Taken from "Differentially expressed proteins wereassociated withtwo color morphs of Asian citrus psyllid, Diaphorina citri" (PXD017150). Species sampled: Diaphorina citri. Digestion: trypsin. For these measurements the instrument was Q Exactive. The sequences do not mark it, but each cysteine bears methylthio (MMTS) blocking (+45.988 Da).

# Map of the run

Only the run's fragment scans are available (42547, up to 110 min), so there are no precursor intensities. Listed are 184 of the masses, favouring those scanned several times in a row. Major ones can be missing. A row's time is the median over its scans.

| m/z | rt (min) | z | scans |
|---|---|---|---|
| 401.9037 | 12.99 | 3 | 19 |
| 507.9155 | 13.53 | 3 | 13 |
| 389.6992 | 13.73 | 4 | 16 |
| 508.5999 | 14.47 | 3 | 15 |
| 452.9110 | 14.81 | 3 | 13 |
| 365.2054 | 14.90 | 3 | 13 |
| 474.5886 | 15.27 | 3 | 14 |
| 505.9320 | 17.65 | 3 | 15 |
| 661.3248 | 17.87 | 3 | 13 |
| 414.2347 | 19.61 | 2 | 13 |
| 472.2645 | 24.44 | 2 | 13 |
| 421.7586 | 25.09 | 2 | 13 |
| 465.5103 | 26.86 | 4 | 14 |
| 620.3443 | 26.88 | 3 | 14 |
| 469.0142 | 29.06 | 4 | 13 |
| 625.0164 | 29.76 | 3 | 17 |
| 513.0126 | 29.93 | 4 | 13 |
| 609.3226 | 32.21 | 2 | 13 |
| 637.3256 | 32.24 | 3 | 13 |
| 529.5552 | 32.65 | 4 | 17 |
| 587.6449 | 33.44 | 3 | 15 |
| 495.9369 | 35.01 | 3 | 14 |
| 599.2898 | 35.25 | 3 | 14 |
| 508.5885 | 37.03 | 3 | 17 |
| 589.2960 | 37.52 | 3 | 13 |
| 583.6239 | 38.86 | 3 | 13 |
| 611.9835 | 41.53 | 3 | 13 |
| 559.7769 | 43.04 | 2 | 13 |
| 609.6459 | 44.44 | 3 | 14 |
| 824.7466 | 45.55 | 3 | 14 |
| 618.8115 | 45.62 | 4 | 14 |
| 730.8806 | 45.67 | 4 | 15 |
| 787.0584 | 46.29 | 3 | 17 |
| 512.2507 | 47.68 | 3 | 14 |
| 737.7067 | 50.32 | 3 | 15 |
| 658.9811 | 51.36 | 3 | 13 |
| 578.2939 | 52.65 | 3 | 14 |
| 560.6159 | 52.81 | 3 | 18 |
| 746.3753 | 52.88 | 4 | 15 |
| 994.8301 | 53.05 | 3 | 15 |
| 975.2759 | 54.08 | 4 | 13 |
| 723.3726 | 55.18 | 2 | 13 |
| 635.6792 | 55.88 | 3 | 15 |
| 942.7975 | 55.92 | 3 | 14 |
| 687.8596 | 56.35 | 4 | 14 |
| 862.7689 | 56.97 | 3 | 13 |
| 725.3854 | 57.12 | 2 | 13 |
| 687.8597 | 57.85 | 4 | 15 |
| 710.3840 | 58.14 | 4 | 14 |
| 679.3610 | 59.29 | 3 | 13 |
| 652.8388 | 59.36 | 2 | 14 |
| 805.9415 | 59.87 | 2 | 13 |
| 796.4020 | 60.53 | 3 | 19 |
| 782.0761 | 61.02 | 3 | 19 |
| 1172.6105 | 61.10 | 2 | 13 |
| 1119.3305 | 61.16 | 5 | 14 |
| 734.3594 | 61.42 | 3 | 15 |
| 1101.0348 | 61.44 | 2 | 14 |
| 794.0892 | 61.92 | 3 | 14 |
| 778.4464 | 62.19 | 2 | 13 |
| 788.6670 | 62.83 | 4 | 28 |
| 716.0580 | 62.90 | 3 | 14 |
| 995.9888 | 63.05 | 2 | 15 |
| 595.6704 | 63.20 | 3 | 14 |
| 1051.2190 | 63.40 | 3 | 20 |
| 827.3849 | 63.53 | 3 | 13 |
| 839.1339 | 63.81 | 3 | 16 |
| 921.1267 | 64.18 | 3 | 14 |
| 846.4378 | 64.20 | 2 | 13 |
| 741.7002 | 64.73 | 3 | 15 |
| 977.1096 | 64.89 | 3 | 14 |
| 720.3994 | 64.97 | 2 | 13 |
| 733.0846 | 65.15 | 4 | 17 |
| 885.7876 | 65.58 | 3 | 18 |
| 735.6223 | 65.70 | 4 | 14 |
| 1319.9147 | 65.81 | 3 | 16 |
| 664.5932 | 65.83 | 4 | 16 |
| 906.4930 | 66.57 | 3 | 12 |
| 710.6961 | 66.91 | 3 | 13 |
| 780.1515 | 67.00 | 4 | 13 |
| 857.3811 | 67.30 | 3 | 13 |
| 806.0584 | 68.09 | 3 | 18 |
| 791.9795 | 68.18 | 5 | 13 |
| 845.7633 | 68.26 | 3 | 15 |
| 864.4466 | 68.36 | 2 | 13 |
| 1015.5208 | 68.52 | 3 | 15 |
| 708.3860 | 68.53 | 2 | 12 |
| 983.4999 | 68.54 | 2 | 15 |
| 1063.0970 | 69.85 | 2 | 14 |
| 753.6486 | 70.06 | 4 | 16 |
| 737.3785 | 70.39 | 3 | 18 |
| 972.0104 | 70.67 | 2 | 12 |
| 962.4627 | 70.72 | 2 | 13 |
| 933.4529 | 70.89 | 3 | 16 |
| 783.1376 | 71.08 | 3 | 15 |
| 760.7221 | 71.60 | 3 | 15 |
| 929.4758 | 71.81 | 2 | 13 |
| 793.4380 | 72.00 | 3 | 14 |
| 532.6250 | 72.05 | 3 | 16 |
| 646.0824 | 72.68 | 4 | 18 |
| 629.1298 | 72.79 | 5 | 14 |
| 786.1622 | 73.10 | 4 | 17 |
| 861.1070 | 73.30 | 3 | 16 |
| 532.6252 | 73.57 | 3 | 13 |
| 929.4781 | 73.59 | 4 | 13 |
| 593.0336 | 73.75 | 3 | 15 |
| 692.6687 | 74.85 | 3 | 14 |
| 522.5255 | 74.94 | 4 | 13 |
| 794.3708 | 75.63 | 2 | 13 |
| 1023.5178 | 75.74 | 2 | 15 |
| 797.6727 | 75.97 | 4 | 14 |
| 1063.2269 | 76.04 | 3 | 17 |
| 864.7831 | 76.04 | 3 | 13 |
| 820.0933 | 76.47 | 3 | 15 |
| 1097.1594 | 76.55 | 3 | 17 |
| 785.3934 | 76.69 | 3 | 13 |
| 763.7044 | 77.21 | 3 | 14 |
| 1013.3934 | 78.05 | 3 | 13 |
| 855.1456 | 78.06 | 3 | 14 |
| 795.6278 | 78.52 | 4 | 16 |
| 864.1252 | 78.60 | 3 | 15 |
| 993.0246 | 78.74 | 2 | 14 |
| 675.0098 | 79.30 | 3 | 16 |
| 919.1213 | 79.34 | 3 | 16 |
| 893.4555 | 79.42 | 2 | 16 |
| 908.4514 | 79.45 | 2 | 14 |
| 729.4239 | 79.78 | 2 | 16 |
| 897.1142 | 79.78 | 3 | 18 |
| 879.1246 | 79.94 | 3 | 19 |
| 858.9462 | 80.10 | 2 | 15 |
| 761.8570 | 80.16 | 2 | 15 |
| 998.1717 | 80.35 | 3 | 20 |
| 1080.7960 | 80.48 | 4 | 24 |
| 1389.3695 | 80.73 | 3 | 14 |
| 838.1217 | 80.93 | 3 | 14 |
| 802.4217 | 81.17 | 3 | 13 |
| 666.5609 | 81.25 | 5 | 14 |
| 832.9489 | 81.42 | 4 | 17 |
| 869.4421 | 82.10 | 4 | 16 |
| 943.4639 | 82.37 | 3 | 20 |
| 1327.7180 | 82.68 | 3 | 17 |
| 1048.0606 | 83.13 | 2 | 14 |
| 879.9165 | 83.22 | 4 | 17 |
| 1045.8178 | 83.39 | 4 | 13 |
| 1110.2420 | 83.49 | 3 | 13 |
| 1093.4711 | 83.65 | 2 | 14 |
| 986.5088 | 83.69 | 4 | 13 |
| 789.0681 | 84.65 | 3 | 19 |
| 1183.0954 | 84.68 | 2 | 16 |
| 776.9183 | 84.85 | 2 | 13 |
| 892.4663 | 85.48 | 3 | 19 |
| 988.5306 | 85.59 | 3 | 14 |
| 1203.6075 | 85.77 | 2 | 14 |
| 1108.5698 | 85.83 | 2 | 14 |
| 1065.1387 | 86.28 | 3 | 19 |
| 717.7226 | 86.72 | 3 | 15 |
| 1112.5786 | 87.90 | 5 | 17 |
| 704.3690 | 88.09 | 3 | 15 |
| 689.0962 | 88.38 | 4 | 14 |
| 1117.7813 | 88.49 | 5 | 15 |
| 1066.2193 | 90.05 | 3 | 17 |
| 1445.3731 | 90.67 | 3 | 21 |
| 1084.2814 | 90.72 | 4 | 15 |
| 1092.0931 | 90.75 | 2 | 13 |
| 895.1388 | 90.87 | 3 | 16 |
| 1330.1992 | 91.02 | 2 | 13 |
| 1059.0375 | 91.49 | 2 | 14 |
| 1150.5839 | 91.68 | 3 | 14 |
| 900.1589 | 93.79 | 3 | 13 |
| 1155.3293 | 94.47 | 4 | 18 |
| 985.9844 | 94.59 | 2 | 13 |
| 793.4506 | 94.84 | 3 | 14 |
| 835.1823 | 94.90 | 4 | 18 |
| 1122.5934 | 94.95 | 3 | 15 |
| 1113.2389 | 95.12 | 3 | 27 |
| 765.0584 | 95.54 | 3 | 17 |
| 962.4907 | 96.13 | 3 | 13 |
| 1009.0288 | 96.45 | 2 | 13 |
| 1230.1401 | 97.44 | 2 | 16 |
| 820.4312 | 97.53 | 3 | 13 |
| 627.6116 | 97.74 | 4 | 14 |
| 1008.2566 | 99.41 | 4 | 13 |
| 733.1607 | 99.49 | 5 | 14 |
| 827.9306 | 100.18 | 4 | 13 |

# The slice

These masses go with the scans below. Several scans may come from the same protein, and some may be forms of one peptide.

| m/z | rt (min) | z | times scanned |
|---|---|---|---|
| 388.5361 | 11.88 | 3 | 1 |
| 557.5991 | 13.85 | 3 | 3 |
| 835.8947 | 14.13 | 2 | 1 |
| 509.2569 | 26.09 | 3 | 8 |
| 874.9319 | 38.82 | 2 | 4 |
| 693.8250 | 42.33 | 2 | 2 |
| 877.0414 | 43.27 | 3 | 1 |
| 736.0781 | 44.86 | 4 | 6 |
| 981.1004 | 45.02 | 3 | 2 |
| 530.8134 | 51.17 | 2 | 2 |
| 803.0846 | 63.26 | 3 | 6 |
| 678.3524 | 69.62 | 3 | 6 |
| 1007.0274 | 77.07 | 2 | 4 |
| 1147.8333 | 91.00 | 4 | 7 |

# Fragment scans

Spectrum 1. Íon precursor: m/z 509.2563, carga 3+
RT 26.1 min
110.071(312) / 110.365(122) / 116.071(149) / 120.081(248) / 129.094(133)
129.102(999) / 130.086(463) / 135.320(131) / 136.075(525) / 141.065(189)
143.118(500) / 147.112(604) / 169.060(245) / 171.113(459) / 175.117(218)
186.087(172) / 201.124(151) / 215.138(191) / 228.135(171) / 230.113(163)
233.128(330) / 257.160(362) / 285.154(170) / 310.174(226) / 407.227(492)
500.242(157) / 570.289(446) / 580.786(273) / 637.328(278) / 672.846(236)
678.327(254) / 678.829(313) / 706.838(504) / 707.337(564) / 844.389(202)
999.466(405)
Sequences that fit:
1) LGGGLEGEKDYPYK (0.99)
From: Cysteine proteinase CG12163 (LOC103509189, A0A1S4EBS6)
Peaks accounted for:
| m/z | ion |
|---|---|
| 129.102 | y1-H2O |
| 130.086 | y1-NH3 |
| 136.075 | immonium Y |
| 143.118 | a2 |
| 147.112 | y1 |
| 171.113 | b2 |
| 228.135 | b3 |
| 257.160 | a4 |
| 285.154 | b4 |
| 310.174 | y2 |
| 407.227 | y3 |
| 500.242 | y8++ |
| 570.289 | y4 |
| 678.327 | y12++ |
| 678.829 | y12++ 13C |
| 706.838 | y13++ |
| 707.337 | y13++ 13C |
| 999.466 | y8 |

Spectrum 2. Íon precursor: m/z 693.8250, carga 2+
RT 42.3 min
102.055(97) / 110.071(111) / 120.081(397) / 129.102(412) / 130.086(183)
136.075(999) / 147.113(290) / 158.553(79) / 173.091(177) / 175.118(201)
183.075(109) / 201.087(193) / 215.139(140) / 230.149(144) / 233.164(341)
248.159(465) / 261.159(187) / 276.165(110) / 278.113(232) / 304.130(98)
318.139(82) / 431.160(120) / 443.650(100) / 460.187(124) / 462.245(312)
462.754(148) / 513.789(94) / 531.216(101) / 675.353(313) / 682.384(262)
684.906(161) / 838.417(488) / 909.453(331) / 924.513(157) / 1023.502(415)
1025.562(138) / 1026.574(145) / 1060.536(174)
Sequences that fit:
1) EAYNAYNVWTR (0.99)
From: a variant or close relative of Neprilysin-2-like (LOC103516775, A0A1S3DE08)
Peaks accounted for:
| m/z | ion |
|---|---|
| 102.055 | a1 |
| 136.075 | immonium Y |
| 173.091 | a2 |
| 175.118 | y1 |
| 183.075 | b2-H2O |
| 201.087 | b2 |
| 276.165 | y2 |
| 278.113 | int YN |
| 462.245 | y3 |
| 531.216 | b5-H2O |
| 675.353 | y5 |
| 838.417 | y6 |
| 909.453 | y7 |
| 1023.502 | y8 |

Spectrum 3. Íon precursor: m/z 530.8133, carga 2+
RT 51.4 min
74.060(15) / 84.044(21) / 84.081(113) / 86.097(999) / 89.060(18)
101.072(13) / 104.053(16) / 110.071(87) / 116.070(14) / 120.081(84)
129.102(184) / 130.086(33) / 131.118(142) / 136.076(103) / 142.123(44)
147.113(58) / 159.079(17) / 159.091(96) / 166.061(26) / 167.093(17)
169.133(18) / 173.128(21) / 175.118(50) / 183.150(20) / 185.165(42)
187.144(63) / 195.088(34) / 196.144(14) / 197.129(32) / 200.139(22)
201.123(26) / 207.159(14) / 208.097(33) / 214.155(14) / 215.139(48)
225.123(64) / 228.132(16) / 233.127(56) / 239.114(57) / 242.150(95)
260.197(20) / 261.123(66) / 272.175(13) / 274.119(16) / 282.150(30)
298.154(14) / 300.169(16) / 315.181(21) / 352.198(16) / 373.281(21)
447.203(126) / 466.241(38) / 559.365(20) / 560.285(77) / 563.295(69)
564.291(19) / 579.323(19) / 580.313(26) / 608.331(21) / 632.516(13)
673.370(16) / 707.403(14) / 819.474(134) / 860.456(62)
Sequences that fit:
1) IQPYWIIK (0.98)
From: Cysteine proteinase CG12163 (LOC103509189, A0A1S4EBS6)
Peaks accounted for:
| m/z | ion |
|---|---|
| 84.044 | immonium Q-NH3 |
| 84.081 | immonium K-NH3 |
| 86.097 | immonium L/I |
| 101.072 | immonium Q |
| 129.102 | y1-H2O |
| 130.086 | y1-NH3 |
| 136.076 | immonium Y |
| 147.113 | y1 |
| 159.091 | immonium W |
| 214.155 | a2 |
| 225.123 | b2-NH3 |
| 233.127 | int PY-CO |
| 242.150 | b2 |
| 260.197 | y2 |
| 261.123 | int PY |
| 272.175 | int WI-CO |
| 300.169 | int WI |
| 373.281 | y3 |
| 447.203 | int PYW |
| 559.365 | y4 |
| 560.285 | int PYWI |
| 673.370 | int PYWII |
| 819.474 | y6 |

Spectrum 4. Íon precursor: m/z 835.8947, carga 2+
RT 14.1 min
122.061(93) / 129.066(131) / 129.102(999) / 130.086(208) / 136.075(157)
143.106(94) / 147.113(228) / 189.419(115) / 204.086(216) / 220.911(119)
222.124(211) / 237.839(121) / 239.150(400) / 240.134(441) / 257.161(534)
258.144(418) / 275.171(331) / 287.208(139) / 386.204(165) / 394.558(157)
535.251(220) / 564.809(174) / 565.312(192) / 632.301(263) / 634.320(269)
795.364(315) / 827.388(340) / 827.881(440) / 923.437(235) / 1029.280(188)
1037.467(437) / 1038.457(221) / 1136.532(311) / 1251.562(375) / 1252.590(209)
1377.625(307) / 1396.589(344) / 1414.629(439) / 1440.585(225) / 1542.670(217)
Sequences that fit:
1) KQYDVNQYNNEQK (0.99)
From: Uncharacterized protein LOC108252177 (LOC108252177, A0A3Q0IUW8)
Peaks accounted for:
| m/z | ion |
|---|---|
| 129.102 | y1-H2O |
| 130.086 | y1-NH3 |
| 136.075 | immonium Y |
| 147.113 | y1 |
| 239.150 | b2-H2O |
| 240.134 | b2-NH3 |
| 257.161 | b2 |
| 258.144 | y2-NH3 |
| 275.171 | y2 |
| 386.204 | y3-H2O |
| 535.251 | b4 |
| 632.301 | y5 |
| 634.320 | b5 |
| 795.364 | y6 |
| 827.388 | precursor-NH3++ |
| 1037.467 | y8 |
| 1136.532 | y9 |
| 1251.562 | y10 |
| 1414.629 | y11 |
| 1542.670 | y12 |

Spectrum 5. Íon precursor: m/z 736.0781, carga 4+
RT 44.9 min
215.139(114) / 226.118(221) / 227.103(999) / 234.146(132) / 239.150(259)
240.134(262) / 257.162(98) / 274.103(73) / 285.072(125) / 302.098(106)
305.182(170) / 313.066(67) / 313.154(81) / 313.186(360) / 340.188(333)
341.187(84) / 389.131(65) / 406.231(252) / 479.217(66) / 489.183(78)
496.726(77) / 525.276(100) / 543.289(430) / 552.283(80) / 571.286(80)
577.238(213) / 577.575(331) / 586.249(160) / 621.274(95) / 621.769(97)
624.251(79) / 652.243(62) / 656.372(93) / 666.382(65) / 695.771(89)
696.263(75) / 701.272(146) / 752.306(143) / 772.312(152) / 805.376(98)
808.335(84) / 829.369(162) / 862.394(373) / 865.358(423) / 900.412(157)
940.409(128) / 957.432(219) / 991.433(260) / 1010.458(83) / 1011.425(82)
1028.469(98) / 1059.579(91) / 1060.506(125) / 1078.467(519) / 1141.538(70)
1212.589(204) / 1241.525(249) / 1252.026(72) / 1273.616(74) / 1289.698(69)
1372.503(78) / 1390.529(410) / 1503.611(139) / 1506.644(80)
Sequences that fit:
1) AIQKPQSSADDAPEICYSEGCIHTASK (0.99)
From: Neprilysin-2-like (LOC103516775, A0A1S3DE08)
Peaks accounted for:
| m/z | ion |
|---|---|
| 226.118 | int PQ |
| 227.103 | int PE |
| 234.146 | y2 |
| 257.162 | int QK |
| 274.103 | int SAD |
| 285.072 | int CY-CO |
| 302.098 | int ADD |
| 305.182 | y3 |
| 313.066 | int CY |
| 313.186 | b3 |
| 340.188 | int PEI |
| 389.131 | int SADD |
| 406.231 | y4 |
| 489.183 | int PEIC |
| 525.276 | y5-H2O |
| 543.289 | y5 |
| 571.286 | b11++ |
| 577.238 | y15+++ |
| 577.575 | y15+++ 13C |
| 586.249 | int PQSSAD |
| 621.274 | y11++ |
| 656.372 | y6 |
| 666.382 | b6 |
| 695.771 | y12++ |
| 701.272 | y19+++ |
| 752.306 | y13++ |
| 805.376 | y7 |
| 862.394 | y8 |
| 865.358 | y15++ |
| 957.432 | y26+++ |
| 991.433 | y9 |
| 1078.467 | y10 |
| 1141.538 | b11 |
| 1212.589 | b12 |
| 1241.525 | y11 |
| 1372.503 | y12-H2O |
| 1390.529 | y12 |
| 1503.611 | y13 |

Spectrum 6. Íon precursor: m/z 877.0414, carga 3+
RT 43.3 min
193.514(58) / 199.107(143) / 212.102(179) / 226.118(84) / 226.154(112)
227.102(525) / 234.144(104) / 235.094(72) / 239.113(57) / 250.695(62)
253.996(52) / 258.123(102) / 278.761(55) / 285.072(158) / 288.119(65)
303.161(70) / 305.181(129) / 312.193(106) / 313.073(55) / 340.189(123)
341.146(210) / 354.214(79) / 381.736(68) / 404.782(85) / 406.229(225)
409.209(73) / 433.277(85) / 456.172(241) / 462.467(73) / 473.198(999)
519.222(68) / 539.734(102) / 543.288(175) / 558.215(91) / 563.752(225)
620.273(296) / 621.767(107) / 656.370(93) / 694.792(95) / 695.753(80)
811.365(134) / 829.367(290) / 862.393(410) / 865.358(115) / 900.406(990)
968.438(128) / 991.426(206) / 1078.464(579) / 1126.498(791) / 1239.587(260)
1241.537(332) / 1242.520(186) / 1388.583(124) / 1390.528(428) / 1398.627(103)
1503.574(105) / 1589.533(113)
Compared with scan 5, this peptide measures about 312.18 Da lighter. Recurring here: that scan's y5, y6, y8, y9, y10, y11, y12 and y15++. Moved by the same mass: scan 5's b11 to 829.367 (b8 here), b12 to 900.406 (b9 here).
Sequences that fit:
1) KPQSSADDAPEICYSEGCIHTASK (0.99)
From: Neprilysin-2-like (LOC103516775, A0A1S3DE08)
Peaks accounted for:
| m/z | ion |
|---|---|
| 199.107 | int PE-CO |
| 226.118 | int PQ |
| 226.154 | b2 |
| 227.102 | int PE |
| 234.144 | y2 |
| 239.113 | int HT |
| 305.181 | y3 |
| 340.189 | int PEI |
| 354.214 | b3 |
| 406.229 | y4 |
| 539.734 | y10++ |
| 543.288 | y5 |
| 563.752 | b11++ |
| 656.370 | y6 |
| 694.792 | b13++ |
| 811.365 | b8-H2O |
| 829.367 | b8 |
| 862.393 | y8 |
| 865.358 | y15++ |
| 900.406 | b9 |
| 991.426 | y9 |
| 1078.464 | y10 |
| 1126.498 | b11 |
| 1239.587 | b12 |
| 1241.537 | y11 |
| 1388.583 | b13 |
| 1390.528 | y12 |

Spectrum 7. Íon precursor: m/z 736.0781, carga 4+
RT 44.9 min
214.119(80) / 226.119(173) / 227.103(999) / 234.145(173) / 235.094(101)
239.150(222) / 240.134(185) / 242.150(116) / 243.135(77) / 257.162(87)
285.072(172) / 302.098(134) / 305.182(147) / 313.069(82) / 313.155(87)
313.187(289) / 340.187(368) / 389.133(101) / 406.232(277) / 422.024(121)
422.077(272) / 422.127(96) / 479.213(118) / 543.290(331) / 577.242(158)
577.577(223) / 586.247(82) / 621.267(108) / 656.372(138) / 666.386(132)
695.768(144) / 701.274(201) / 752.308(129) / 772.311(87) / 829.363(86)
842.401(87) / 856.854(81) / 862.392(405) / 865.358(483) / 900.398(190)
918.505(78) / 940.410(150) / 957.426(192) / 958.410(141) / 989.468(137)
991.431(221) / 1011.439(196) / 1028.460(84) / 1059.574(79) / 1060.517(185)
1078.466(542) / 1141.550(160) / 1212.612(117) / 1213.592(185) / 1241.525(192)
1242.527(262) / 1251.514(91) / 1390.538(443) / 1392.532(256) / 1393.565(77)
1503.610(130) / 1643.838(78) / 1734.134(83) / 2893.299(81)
Same precursor as scan 5 and at about the same time. Recurring here: that scan's y11++, y12, y12++, y13, y13++, y15++, y15+++ and y26+++.
Sequences that fit:
1) AIQKPQSSADDAPEICYSEGCIHTASK (0.99)
From: Neprilysin-2-like (LOC103516775, A0A1S3DE08)
Peaks accounted for:
| m/z | ion |
|---|---|
| 226.119 | int PQ |
| 227.103 | int PE |
| 234.145 | y2 |
| 242.150 | int IQ |
| 243.135 | int EI |
| 257.162 | int QK |
| 285.072 | int CY-CO |
| 302.098 | int ADD |
| 305.182 | y3 |
| 313.069 | int CY |
| 313.187 | b3 |
| 340.187 | int PEI |
| 389.133 | int SADD |
| 406.232 | y4 |
| 543.290 | y5 |
| 577.242 | y15+++ |
| 577.577 | y15+++ 13C |
| 586.247 | int PQSSAD |
| 621.267 | y11++ |
| 656.372 | y6 |
| 695.768 | y12++ |
| 752.308 | y13++ |
| 862.392 | y8 |
| 865.358 | y15++ |
| 957.426 | y26+++ |
| 991.431 | y9 |
| 1078.466 | y10 |
| 1141.550 | b11 |
| 1241.525 | y11 |
| 1242.527 | y11 13C |
| 1390.538 | y12 |
| 1503.610 | y13 |

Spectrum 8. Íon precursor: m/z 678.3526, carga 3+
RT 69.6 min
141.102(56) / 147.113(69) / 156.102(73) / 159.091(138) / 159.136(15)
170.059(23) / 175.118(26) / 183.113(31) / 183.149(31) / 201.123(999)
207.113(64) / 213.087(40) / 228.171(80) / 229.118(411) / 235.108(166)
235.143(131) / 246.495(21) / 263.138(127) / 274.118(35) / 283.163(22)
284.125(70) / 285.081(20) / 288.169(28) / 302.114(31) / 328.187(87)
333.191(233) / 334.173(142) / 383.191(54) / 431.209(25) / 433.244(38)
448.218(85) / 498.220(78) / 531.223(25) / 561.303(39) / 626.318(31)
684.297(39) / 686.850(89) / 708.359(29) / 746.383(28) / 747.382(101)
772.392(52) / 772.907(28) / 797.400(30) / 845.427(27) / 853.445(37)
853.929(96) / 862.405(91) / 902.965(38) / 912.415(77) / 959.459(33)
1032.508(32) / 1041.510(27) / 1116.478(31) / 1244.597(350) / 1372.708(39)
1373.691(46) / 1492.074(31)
Sequences that fit:
1) DIVYAVKPDAVDWIDWK (0.99)
From: Uncharacterized protein LOC108252177 (LOC108252177, A0A3Q0IUW8)
Peaks accounted for:
| m/z | ion |
|---|---|
| 147.113 | y1 |
| 159.091 | immonium W |
| 201.123 | a2 |
| 207.113 | int YA-CO |
| 213.087 | int PD |
| 228.171 | int VK |
| 229.118 | b2 |
| 235.108 | int YA |
| 235.143 | int VY-CO |
| 263.138 | int VY |
| 274.118 | int DW-CO |
| 284.125 | int PDA |
| 302.114 | int DW |
| 328.187 | b3 |
| 333.191 | y2 |
| 334.173 | int VYA |
| 383.191 | int PDAV |
| 433.244 | int VYAV |
| 448.218 | y3 |
| 498.220 | int PDAVD |
| 561.303 | y4 |
| 684.297 | int PDAVDW |
| 686.850 | y11++ |
| 747.382 | y5 |
| 862.405 | y6 |
| 902.965 | y15++ |
| 1032.508 | y8 |
| 1244.597 | y10 |

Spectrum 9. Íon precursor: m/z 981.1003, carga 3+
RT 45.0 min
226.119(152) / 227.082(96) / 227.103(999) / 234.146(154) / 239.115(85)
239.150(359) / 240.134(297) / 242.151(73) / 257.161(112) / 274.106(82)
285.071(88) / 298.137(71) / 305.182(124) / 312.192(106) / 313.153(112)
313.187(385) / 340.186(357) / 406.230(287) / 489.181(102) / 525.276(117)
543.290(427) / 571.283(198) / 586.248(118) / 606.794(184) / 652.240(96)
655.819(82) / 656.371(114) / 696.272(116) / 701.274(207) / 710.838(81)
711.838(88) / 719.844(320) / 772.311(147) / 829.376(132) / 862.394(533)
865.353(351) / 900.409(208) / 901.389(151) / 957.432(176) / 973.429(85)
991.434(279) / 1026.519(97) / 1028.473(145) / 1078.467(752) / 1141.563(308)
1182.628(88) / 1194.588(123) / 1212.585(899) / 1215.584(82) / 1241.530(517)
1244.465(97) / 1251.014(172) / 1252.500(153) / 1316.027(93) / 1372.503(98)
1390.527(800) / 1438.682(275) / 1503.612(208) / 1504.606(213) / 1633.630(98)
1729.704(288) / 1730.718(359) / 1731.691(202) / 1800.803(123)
The same neutral mass as scan 5, in a different charge state and at about the same time. Recurring here: that scan's y6, y8, y9, y10, y11, y12, y13 and y15++.
Sequences that fit:
1) AIQKPQSSADDAPEICYSEGCIHTASK (0.99)
From: Neprilysin-2-like (LOC103516775, A0A1S3DE08)
Peaks accounted for:
| m/z | ion |
|---|---|
| 226.119 | int PQ |
| 227.103 | int PE |
| 234.146 | y2 |
| 239.115 | int HT |
| 242.151 | int IQ |
| 257.161 | int QK |
| 274.106 | int SAD |
| 298.137 | int APE |
| 305.182 | y3 |
| 313.153 | int PQS |
| 313.187 | b3 |
| 340.186 | int PEI |
| 406.230 | y4 |
| 489.181 | int PEIC |
| 525.276 | y5-H2O |
| 543.290 | y5 |
| 571.283 | b11++ |
| 586.248 | int PQSSAD |
| 606.794 | b12++ |
| 656.371 | y6 |
| 710.838 | b14-H2O++ |
| 719.844 | b14++ |
| 862.394 | y8 |
| 865.353 | y15++ |
| 973.429 | y9-H2O |
| 991.434 | y9 |
| 1026.519 | b10 |
| 1078.467 | y10 |
| 1194.588 | b12-H2O |
| 1212.585 | b12 |
| 1241.530 | y11 |
| 1251.014 | y23++ |
| 1372.503 | y12-H2O |
| 1390.527 | y12 |
| 1438.682 | b14 |
| 1503.612 | y13 |
| 1504.606 | y13 13C |
| 1729.704 | y15 |
| 1730.718 | y15 13C |

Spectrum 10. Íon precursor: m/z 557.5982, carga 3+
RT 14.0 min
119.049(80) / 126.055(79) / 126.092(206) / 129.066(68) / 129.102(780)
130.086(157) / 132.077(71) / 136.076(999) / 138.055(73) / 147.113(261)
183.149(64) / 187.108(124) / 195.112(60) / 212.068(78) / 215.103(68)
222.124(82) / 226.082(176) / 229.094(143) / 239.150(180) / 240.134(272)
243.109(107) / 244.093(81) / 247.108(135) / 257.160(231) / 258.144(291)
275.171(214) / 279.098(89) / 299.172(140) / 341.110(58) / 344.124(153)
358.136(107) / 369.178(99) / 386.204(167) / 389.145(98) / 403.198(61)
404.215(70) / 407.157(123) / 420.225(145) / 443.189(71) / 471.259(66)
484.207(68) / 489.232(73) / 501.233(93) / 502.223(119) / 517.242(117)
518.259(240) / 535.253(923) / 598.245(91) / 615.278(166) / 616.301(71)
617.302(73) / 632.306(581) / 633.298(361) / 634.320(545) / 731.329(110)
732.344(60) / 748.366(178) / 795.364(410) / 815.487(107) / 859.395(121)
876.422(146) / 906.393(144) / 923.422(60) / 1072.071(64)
The same neutral mass as scan 4, in a different charge state and at about the same time. Shared peaks include that scan's b2, b4, b5, y1, y2, y5 and y6.
Sequences that fit:
1) KQYDVNQYNNEQK (0.99)
From: Uncharacterized protein LOC108252177 (LOC108252177, A0A3Q0IUW8)
Peaks accounted for:
| m/z | ion |
|---|---|
| 129.102 | y1-H2O |
| 130.086 | y1-NH3 |
| 136.076 | immonium Y |
| 147.113 | y1 |
| 187.108 | int DV-CO |
| 215.103 | int DV |
| 226.082 | int NE-H2O |
| 229.094 | int NN |
| 239.150 | b2-H2O |
| 240.134 | b2-NH3 |
| 243.109 | int NQ |
| 244.093 | int NE |
| 257.160 | b2 |
| 258.144 | y2-NH3 |
| 275.171 | y2 |
| 279.098 | int YD |
| 358.136 | int NNE |
| 386.204 | y3-H2O |
| 403.198 | b3-NH3 |
| 404.215 | y3 |
| 407.157 | int QYD |
| 420.225 | b3 |
| 501.233 | y4-NH3 |
| 517.242 | b4-H2O |
| 518.259 | y4 |
| 535.253 | b4 |
| 615.278 | y5-NH3 |
| 632.306 | y5 |
| 634.320 | b5 |
| 748.366 | b6 |
| 795.364 | y6 |
| 859.395 | b7-NH3 |
| 876.422 | b7 |
| 906.393 | y7-NH3 |
| 923.422 | y7 |

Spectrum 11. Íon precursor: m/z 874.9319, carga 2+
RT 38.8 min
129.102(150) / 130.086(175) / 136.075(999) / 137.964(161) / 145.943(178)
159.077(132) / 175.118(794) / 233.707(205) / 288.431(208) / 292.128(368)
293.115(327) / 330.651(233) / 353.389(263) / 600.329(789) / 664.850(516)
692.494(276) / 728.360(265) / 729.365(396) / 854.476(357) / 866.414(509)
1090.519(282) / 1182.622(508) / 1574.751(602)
Sequences that fit: unknown

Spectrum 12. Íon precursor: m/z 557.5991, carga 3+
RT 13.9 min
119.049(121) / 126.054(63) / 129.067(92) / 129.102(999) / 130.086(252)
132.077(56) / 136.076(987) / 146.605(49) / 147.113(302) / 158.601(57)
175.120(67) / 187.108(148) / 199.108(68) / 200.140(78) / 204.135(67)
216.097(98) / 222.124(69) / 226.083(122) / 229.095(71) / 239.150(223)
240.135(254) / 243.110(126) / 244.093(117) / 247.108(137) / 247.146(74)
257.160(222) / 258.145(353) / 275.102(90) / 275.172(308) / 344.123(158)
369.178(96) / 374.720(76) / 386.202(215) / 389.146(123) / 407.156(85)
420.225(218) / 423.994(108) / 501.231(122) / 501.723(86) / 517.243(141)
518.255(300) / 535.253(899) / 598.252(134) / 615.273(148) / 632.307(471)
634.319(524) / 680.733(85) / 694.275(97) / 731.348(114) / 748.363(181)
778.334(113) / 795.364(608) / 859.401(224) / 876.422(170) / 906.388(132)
Same neutral mass as scan 4, at another charge and at about the same time. The peaks in common include that scan's b2, b4, b5, y1, y2, y5 and y6.
Sequences that fit:
1) KQYDVNQYNNEQK (0.99)
From: Uncharacterized protein LOC108252177 (LOC108252177, A0A3Q0IUW8)
Peaks accounted for:
| m/z | ion |
|---|---|
| 129.102 | y1-H2O |
| 130.086 | y1-NH3 |
| 136.076 | immonium Y |
| 147.113 | y1 |
| 216.097 | int NE-CO |
| 226.083 | int NE-H2O |
| 229.095 | int NN |
| 239.150 | b2-H2O |
| 240.135 | b2-NH3 |
| 243.110 | int NQ |
| 244.093 | int NE |
| 257.160 | b2 |
| 258.145 | y2-NH3 |
| 275.172 | y2 |
| 386.202 | y3-H2O |
| 407.156 | int QYD |
| 420.225 | b3 |
| 501.231 | y4-NH3 |
| 517.243 | b4-H2O |
| 518.255 | y4 |
| 535.253 | b4 |
| 615.273 | y5-NH3 |
| 632.307 | y5 |
| 634.319 | b5 |
| 748.363 | b6 |
| 778.334 | y6-NH3 |
| 795.364 | y6 |
| 859.401 | b7-NH3 |
| 876.422 | b7 |
| 906.388 | y7-NH3 |

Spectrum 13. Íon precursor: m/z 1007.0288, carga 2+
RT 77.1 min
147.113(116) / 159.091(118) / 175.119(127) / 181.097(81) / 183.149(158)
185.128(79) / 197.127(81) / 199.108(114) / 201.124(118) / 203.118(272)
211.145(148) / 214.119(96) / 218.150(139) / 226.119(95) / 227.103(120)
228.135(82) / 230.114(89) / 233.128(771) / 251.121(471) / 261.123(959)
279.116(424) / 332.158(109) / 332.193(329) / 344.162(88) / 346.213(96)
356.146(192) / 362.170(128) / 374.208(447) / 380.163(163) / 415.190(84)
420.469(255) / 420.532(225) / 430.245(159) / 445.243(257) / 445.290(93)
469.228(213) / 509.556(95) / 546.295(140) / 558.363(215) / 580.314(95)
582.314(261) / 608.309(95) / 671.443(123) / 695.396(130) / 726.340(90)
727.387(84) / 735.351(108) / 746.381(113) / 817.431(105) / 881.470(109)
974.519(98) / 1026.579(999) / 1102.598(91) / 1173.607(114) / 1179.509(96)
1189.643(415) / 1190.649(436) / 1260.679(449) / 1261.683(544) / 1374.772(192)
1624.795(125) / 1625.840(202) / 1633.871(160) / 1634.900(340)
Sequences that fit:
1) FMTPYIAYPEELLINAK (0.99)
From: a variant or close relative of Neprilysin-2-like (LOC103516775, A0A1S3DE08)
Peaks accounted for:
| m/z | ion |
|---|---|
| 147.113 | y1 |
| 201.124 | y2-NH3 |
| 218.150 | y2 |
| 251.121 | a2 |
| 279.116 | b2 |
| 332.158 | int AYP |
| 332.193 | y3 |
| 344.162 | int TPY-H2O |
| 356.146 | int PEE |
| 362.170 | int TPY |
| 374.208 | int PYI |
| 380.163 | b3 |
| 445.243 | int PYIA |
| 469.228 | int PEEL |
| 558.363 | y5 |
| 582.314 | int PEELL |
| 608.309 | int PYIAY |
| 671.443 | y6 |
| 695.396 | int PEELLI |
| 735.351 | b6-H2O |
| 1026.579 | y9 |
| 1189.643 | y10 |
| 1190.649 | y10 13C |
| 1260.679 | y11 |
| 1261.683 | y11 13C |
| 1633.871 | y14 |

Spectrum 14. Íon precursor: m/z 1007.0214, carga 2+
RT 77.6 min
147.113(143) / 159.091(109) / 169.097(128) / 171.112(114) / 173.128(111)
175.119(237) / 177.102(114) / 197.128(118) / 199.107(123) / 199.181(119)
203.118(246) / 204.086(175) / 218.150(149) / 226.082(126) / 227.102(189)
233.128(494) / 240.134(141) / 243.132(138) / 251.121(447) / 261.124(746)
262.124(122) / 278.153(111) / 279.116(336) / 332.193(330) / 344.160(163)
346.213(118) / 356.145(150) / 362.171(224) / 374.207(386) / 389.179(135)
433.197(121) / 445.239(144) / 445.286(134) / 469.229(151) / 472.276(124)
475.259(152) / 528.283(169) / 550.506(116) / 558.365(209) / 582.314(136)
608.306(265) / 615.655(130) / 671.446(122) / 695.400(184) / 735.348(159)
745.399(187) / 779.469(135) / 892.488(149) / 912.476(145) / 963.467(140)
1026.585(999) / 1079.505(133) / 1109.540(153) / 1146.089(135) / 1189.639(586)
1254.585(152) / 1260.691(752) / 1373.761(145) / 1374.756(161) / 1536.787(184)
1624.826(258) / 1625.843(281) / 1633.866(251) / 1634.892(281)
Same precursor as scan 13 and at about the same time. The peaks in common include scan 13's y2, y3, y5, y6, y9, y10, y11 and y14.
Sequences that fit:
1) FMTPYIAYPEELLINAK (0.99)
From: a variant or close relative of Neprilysin-2-like (LOC103516775, A0A1S3DE08)
Peaks accounted for:
| m/z | ion |
|---|---|
| 147.113 | y1 |
| 218.150 | y2 |
| 251.121 | a2 |
| 279.116 | b2 |
| 332.193 | y3 |
| 344.160 | int TPY-H2O |
| 356.145 | int PEE |
| 362.171 | int TPY |
| 374.207 | int PYI |
| 469.229 | int PEEL |
| 558.365 | y5 |
| 582.314 | int PEELL |
| 608.306 | int PYIAY |
| 671.446 | y6 |
| 695.400 | int PEELLI |
| 735.348 | b6-H2O |
| 1026.585 | y9 |
| 1189.639 | y10 |
| 1260.691 | y11 |
| 1373.761 | y12 |
| 1374.756 | y12 13C |
| 1633.866 | y14 |

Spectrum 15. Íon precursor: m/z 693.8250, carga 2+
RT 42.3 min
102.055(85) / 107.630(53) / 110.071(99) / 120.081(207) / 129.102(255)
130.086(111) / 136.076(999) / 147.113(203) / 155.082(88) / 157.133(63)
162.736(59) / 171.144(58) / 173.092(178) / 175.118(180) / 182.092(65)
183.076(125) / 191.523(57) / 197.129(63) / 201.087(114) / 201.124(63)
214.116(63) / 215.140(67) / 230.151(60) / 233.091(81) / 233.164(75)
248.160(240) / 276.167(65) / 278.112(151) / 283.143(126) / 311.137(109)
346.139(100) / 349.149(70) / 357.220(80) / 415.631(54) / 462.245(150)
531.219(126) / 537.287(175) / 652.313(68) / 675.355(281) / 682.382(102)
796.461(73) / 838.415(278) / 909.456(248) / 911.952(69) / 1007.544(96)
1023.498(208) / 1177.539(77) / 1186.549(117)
The same precursor as scan 2 and at about the same time. The peaks in common include scan 2's b2, y1, y2, y3, y5, y6, y7 and y8.
Sequences that fit:
1) EAYNAYNVWTR (0.99)
From: a variant or close relative of Neprilysin-2-like (LOC103516775, A0A1S3DE08)
Peaks accounted for:
| m/z | ion |
|---|---|
| 102.055 | a1 |
| 136.076 | immonium Y |
| 173.092 | a2 |
| 175.118 | y1 |
| 183.076 | b2-H2O |
| 201.087 | b2 |
| 214.116 | int NV |
| 276.167 | y2 |
| 278.112 | int YN |
| 346.139 | b3-H2O |
| 349.149 | int AYN |
| 462.245 | y3 |
| 531.219 | b5-H2O |
| 675.355 | y5 |
| 838.415 | y6 |
| 909.456 | y7 |
| 1023.498 | y8 |

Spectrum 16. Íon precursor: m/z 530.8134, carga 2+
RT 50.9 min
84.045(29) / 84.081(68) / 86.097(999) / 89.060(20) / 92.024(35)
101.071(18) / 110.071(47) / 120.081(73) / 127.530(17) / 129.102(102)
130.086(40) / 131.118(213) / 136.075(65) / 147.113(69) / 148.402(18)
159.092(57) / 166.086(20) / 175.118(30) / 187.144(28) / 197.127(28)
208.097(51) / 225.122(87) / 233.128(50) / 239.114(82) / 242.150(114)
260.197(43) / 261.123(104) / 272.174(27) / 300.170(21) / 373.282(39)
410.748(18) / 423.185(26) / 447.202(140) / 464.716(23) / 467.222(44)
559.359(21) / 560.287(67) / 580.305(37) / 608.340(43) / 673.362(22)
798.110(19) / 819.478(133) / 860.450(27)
Same precursor as scan 3 and at about the same time. The peaks in common include that scan's b2, y1, y2, y3, y4 and y6.
Sequences that fit:
1) IQPYWIIK (0.99)
From: Cysteine proteinase CG12163 (LOC103509189, A0A1S4EBS6)
Peaks accounted for:
| m/z | ion |
|---|---|
| 84.045 | immonium Q-NH3 |
| 84.081 | immonium K-NH3 |
| 86.097 | immonium L/I |
| 101.071 | immonium Q |
| 129.102 | y1-H2O |
| 130.086 | y1-NH3 |
| 136.075 | immonium Y |
| 147.113 | y1 |
| 159.092 | immonium W |
| 225.122 | b2-NH3 |
| 233.128 | int PY-CO |
| 242.150 | b2 |
| 260.197 | y2 |
| 261.123 | int PY |
| 272.174 | int WI-CO |
| 300.170 | int WI |
| 373.282 | y3 |
| 447.202 | int PYW |
| 559.359 | y4 |
| 560.287 | int PYWI |
| 819.478 | y6 |

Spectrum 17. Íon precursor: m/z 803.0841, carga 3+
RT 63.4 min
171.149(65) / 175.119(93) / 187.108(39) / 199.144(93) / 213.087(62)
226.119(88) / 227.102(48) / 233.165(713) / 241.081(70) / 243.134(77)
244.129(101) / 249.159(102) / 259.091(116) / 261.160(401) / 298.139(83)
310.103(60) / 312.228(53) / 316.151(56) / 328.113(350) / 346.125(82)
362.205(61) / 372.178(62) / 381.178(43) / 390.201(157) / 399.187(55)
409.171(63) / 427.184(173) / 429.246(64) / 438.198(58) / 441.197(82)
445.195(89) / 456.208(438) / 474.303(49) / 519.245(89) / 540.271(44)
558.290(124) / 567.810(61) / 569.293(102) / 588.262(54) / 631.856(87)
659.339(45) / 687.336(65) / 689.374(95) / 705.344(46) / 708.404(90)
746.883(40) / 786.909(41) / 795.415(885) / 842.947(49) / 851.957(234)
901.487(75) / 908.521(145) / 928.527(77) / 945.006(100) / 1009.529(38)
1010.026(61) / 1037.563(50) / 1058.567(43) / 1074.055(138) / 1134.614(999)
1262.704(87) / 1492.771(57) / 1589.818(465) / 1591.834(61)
Sequences that fit:
1) FLEESVIPDDKPELSSFSVIR (0.99)
From: Neprilysin-2-like (LOC103516775, A0A1S3DE08)
Peaks accounted for:
| m/z | ion |
|---|---|
| 175.119 | y1 |
| 187.108 | int SV |
| 213.087 | int PD |
| 227.102 | int PE |
| 233.165 | a2 |
| 241.081 | int EE-H2O |
| 243.134 | int LE |
| 244.129 | int DK |
| 259.091 | int EE |
| 261.160 | b2 |
| 298.139 | int ESV-H2O |
| 316.151 | int ESV |
| 328.113 | int PDD |
| 346.125 | int EES |
| 362.205 | a3 |
| 372.178 | int LEE |
| 390.201 | b3 |
| 409.171 | int SSFS |
| 441.197 | int IPDD |
| 445.195 | int EESV |
| 456.208 | int PDDK |
| 474.303 | y4 |
| 519.245 | b4 |
| 567.810 | y10++ |
| 588.262 | b5-H2O |
| 631.856 | y11++ |
| 687.336 | b6-H2O |
| 689.374 | y12++ |
| 705.344 | b6 |
| 708.404 | y6 |
| 746.883 | y13++ |
| 786.909 | y14-NH3++ |
| 795.415 | y14++ |
| 842.947 | y15-H2O++ |
| 851.957 | y15++ |
| 901.487 | y16++ |
| 908.521 | y8 |
| 945.006 | y17++ |
| 1009.529 | y18++ |
| 1010.026 | y18++ 13C |
| 1037.563 | y9 |
| 1074.055 | y19++ |
| 1134.614 | y10 |
| 1262.704 | y11 |
| 1492.771 | y13 |
| 1589.818 | y14 |

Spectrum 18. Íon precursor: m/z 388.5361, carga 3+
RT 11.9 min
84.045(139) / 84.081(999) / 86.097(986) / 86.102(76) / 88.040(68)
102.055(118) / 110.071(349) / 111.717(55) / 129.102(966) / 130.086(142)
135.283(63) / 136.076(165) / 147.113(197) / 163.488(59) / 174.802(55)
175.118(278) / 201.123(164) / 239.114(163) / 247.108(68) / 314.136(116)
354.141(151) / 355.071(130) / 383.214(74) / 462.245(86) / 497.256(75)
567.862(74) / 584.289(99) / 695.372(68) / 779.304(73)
Sequences that fit:
1) THDILSNAHR (0.99)
From: Plexin domain-containing protein 2 (LOC103518256, A0A3Q0JBV7)
Peaks accounted for:
| m/z | ion |
|---|---|
| 86.097 | immonium L/I |
| 88.040 | immonium D |
| 110.071 | immonium H |
| 175.118 | y1 |
| 239.114 | b2 |
| 354.141 | b3 |
| 383.214 | y3 |
| 497.256 | y4 |
| 584.289 | y5 |

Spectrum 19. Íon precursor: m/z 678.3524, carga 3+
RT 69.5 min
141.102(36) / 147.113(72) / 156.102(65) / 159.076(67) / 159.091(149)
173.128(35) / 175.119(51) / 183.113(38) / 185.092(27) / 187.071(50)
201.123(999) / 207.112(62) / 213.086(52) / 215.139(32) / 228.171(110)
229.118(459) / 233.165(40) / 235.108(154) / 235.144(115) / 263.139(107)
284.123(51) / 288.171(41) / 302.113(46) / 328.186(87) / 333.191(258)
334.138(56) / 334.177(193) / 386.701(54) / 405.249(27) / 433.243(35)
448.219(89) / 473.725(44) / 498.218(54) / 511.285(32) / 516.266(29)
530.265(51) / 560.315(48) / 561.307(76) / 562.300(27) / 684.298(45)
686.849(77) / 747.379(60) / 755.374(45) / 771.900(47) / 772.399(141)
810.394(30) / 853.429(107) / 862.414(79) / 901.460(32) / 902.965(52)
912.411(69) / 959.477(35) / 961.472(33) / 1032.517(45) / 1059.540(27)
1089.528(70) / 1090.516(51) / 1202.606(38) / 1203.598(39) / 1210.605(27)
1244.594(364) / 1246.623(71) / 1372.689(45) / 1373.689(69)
The same precursor as scan 8 and at about the same time. Recurring here: scan 8's y3, y4, y5, y6, y8, y10, y11++ and y15++.
Sequences that fit:
1) DIVYAVKPDAVDWIDWK (0.99)
From: Uncharacterized protein LOC108252177 (LOC108252177, A0A3Q0IUW8)
Peaks accounted for:
| m/z | ion |
|---|---|
| 147.113 | y1 |
| 159.076 | int DA-CO |
| 159.091 | immonium W |
| 185.092 | int PD-CO |
| 187.071 | int DA |
| 201.123 | a2 |
| 207.112 | int YA-CO |
| 213.086 | int PD |
| 228.171 | int VK |
| 229.118 | b2 |
| 235.108 | int YA |
| 235.144 | int VY-CO |
| 263.139 | int VY |
| 284.123 | int PDA |
| 302.113 | int DW |
| 328.186 | b3 |
| 333.191 | y2 |
| 334.177 | int VYA |
| 433.243 | int VYAV |
| 448.219 | y3 |
| 498.218 | int PDAVD |
| 561.307 | y4 |
| 684.298 | int PDAVDW |
| 686.849 | y11++ |
| 747.379 | y5 |
| 771.900 | y13++ |
| 853.429 | y14++ |
| 862.414 | y6 |
| 902.965 | y15++ |
| 961.472 | y7 |
| 1032.517 | y8 |
| 1244.594 | y10 |
| 1372.689 | y11 |
| 1373.689 | y11 13C |

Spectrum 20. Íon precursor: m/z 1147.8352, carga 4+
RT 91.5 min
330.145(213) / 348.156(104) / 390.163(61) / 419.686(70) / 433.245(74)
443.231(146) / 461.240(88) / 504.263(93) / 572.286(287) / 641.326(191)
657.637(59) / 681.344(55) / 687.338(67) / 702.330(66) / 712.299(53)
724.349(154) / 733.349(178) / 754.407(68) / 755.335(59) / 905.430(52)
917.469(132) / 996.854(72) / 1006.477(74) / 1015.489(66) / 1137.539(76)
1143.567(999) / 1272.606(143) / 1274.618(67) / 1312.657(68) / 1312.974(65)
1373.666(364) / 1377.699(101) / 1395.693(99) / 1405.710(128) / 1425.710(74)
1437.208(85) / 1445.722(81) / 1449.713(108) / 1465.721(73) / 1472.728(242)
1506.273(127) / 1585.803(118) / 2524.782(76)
Sequences that fit:
1) YPSIPWTEYINTILSPNAQLKDDETIIVTEPEYIHDLEK (0.90)
From: a variant or close relative of Neprilysin-2-like (LOC103516775, A0A1S3DE08)
Peaks accounted for:
| m/z | ion |
|---|---|
| 330.145 | b3-H2O |
| 348.156 | b3 |
| 390.163 | int PEY |
| 433.245 | a4 |
| 443.231 | b4-H2O |
| 461.240 | b4 |
| 504.263 | y4 |
| 572.286 | y9++ |
| 641.326 | y5 |
| 687.338 | y11++ |
| 754.407 | y6 |
| 755.335 | int PEYIHD |
| 917.469 | y7 |
| 1137.539 | b9 |
| 1143.567 | y9 |
| 1272.606 | y10 |
| 1373.666 | y11 |
| 1405.710 | y24++ |
| 1437.208 | b25-NH3++ |
| 1445.722 | b25++ |
| 1465.721 | b12 |
| 1472.728 | y12 |
| 1585.803 | y13 |

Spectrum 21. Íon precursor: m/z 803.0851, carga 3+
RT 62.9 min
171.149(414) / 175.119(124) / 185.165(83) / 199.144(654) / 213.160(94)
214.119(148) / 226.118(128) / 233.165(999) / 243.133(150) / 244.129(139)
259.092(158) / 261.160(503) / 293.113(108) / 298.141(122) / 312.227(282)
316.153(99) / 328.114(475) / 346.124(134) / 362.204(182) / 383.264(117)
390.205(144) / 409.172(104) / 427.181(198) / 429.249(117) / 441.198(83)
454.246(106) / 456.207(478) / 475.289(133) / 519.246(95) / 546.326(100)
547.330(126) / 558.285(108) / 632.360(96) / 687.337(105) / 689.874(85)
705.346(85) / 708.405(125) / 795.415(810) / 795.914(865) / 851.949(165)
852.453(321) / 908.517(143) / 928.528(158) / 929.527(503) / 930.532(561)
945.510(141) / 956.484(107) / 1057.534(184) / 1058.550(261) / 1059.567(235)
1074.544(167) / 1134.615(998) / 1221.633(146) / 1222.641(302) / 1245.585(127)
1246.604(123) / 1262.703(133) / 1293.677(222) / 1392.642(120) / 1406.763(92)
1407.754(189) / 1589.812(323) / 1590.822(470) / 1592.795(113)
The same precursor as scan 17. Shared peaks include scan 17's y1, y6, y8, y10, y11, y14, y14++ and y15++.
Sequences that fit:
1) FLEESVIPDDKPELSSFSVIR (0.99)
From: Neprilysin-2-like (LOC103516775, A0A1S3DE08)
Peaks accounted for:
| m/z | ion |
|---|---|
| 175.119 | y1 |
| 233.165 | a2 |
| 261.160 | b2 |
| 328.114 | int PDD |
| 346.124 | int EES |
| 362.204 | a3 |
| 390.205 | b3 |
| 409.172 | int SSFS |
| 441.198 | int IPDD |
| 456.207 | int PDDK |
| 519.246 | b4 |
| 687.337 | b6-H2O |
| 705.346 | b6 |
| 708.405 | y6 |
| 795.415 | y14++ |
| 795.914 | y14++ 13C |
| 851.949 | y15++ |
| 852.453 | y15++ 13C |
| 908.517 | y8 |
| 1134.615 | y10 |
| 1262.703 | y11 |
| 1589.812 | y14 |
| 1590.822 | y14 13C |

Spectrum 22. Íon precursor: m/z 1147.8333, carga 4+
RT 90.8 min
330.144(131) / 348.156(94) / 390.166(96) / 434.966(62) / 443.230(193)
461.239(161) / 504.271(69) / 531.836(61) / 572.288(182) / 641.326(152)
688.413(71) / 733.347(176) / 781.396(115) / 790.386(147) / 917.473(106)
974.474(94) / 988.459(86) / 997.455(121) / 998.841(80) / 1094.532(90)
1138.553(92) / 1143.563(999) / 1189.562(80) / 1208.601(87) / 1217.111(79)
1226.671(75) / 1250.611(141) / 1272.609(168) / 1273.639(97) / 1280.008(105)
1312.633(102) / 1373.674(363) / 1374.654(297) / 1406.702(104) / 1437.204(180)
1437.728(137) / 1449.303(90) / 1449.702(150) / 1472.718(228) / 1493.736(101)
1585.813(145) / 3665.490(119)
The same precursor as scan 20. Shared peaks include that scan's y4, y5, y7, y9, y9++, y10, y12 and y13.
Sequences that fit:
1) YPSIPWTEYINTILSPNAQLKDDETIIVTEPEYIHDLEK (0.90)
From: a variant or close relative of Neprilysin-2-like (LOC103516775, A0A1S3DE08)
Peaks accounted for:
| m/z | ion |
|---|---|
| 330.144 | b3-H2O |
| 348.156 | b3 |
| 390.166 | int PEY |
| 443.230 | b4-H2O |
| 461.239 | b4 |
| 504.271 | y4 |
| 572.288 | y9++ |
| 641.326 | y5 |
| 917.473 | y7 |
| 1143.563 | y9 |
| 1250.611 | b10 |
| 1272.609 | y10 |
| 1437.204 | b25-NH3++ |
| 1472.718 | y12 |
| 1493.736 | b26-NH3++ |
| 1585.813 | y13 |

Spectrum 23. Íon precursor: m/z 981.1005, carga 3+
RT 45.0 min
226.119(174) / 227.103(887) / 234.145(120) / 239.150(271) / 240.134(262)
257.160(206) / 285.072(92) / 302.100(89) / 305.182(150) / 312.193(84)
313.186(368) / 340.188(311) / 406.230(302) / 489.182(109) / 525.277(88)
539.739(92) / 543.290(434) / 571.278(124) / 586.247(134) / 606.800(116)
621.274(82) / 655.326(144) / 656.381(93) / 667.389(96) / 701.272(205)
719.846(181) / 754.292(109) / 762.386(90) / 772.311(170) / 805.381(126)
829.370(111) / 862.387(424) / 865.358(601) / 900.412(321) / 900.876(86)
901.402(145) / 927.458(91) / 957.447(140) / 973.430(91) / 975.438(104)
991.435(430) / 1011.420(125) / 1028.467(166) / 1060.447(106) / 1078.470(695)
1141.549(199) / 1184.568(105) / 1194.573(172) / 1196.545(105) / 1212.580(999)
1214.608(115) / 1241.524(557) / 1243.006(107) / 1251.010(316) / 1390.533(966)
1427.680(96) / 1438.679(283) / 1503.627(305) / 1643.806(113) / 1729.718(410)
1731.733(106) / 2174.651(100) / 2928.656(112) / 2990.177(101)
Same precursor as scan 9 and at about the same time. Recurring here: that scan's y9, y10, y11, y12, y13, y15, y15++ and y23++.
Sequences that fit:
1) AIQKPQSSADDAPEICYSEGCIHTASK (0.99)
From: Neprilysin-2-like (LOC103516775, A0A1S3DE08)
Peaks accounted for:
| m/z | ion |
|---|---|
| 226.119 | int PQ |
| 227.103 | int PE |
| 234.145 | y2 |
| 257.160 | int QK |
| 302.100 | int ADD |
| 305.182 | y3 |
| 313.186 | b3 |
| 340.188 | int PEI |
| 406.230 | y4 |
| 489.182 | int PEIC |
| 525.277 | y5-H2O |
| 539.739 | y10++ |
| 543.290 | y5 |
| 571.278 | b11++ |
| 586.247 | int PQSSAD |
| 606.800 | b12++ |
| 621.274 | y11++ |
| 655.326 | b13++ |
| 656.381 | y6 |
| 719.846 | b14++ |
| 805.381 | y7 |
| 862.387 | y8 |
| 865.358 | y15++ |
| 900.876 | y16++ |
| 973.430 | y9-H2O |
| 975.438 | precursor-NH3+++ |
| 991.435 | y9 |
| 1060.447 | y10-H2O |
| 1078.470 | y10 |
| 1141.549 | b11 |
| 1194.573 | b12-H2O |
| 1212.580 | b12 |
| 1241.524 | y11 |
| 1251.010 | y23++ |
| 1390.533 | y12 |
| 1438.679 | b14 |
| 1503.627 | y13 |
| 1729.718 | y15 |

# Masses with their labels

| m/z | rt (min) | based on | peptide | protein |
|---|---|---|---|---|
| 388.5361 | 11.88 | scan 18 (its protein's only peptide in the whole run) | THDILSNAHR | Plexin domain-containing protein 2 (A0A3Q0JBV7) (rests on one peptide) |
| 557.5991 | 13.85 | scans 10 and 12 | KQYDVNQYNNEQK | Uncharacterized protein LOC108252177 (A0A3Q0IUW8) |
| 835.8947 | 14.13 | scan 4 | KQYDVNQYNNEQK | Uncharacterized protein LOC108252177 (A0A3Q0IUW8) |
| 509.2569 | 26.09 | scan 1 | LGGGLEGEKDYPYK | Cysteine proteinase CG12163 (A0A1S4EBS6) |
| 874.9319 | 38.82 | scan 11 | no label | - |
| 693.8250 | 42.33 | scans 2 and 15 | EAYNAYNVWTR | a variant or close relative of Neprilysin-2-like (A0A1S3DE08) |
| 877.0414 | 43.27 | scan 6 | KPQSSADDAPEICYSEGCIHTASK | Neprilysin-2-like (A0A1S3DE08) |
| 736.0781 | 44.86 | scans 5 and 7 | AIQKPQSSADDAPEICYSEGCIHTASK | Neprilysin-2-like (A0A1S3DE08) |
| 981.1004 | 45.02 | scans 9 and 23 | AIQKPQSSADDAPEICYSEGCIHTASK | Neprilysin-2-like (A0A1S3DE08) |
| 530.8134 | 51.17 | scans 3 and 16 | IQPYWIIK | Cysteine proteinase CG12163 (A0A1S4EBS6) |
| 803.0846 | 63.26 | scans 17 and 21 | FLEESVIPDDKPELSSFSVIR | Neprilysin-2-like (A0A1S3DE08) |
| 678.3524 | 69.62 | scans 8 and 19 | DIVYAVKPDAVDWIDWK | Uncharacterized protein LOC108252177 (A0A3Q0IUW8) |
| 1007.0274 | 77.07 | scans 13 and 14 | FMTPYIAYPEELLINAK | a variant or close relative of Neprilysin-2-like (A0A1S3DE08) |
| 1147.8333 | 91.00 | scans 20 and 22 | YPSIPWTEYINTILSPNAQLKDDETIIVTEPEYIHDLEK | a variant or close relative of Neprilysin-2-like (A0A1S3DE08) |

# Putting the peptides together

- Scans 1, 3 and 16: 2 peptides of Cysteine proteinase CG12163 (LOC103509189, A0A1S4EBS6). These scans cover residues 121-134 and 225-232 of its 265 residues.
- Scans 2, 5, 6, 7, 9, 13, 14, 15, 17, 20, 21, 22 and 23: 6 peptides of Neprilysin-2-like (LOC103516775, A0A1S3DE08) or of its close relatives.
- Scans 4, 8, 10, 12 and 19: 2 peptides of Uncharacterized protein LOC108252177 (LOC108252177, A0A3Q0IUW8). These scans cover residues 102-118 and 138-150 of its 193 residues.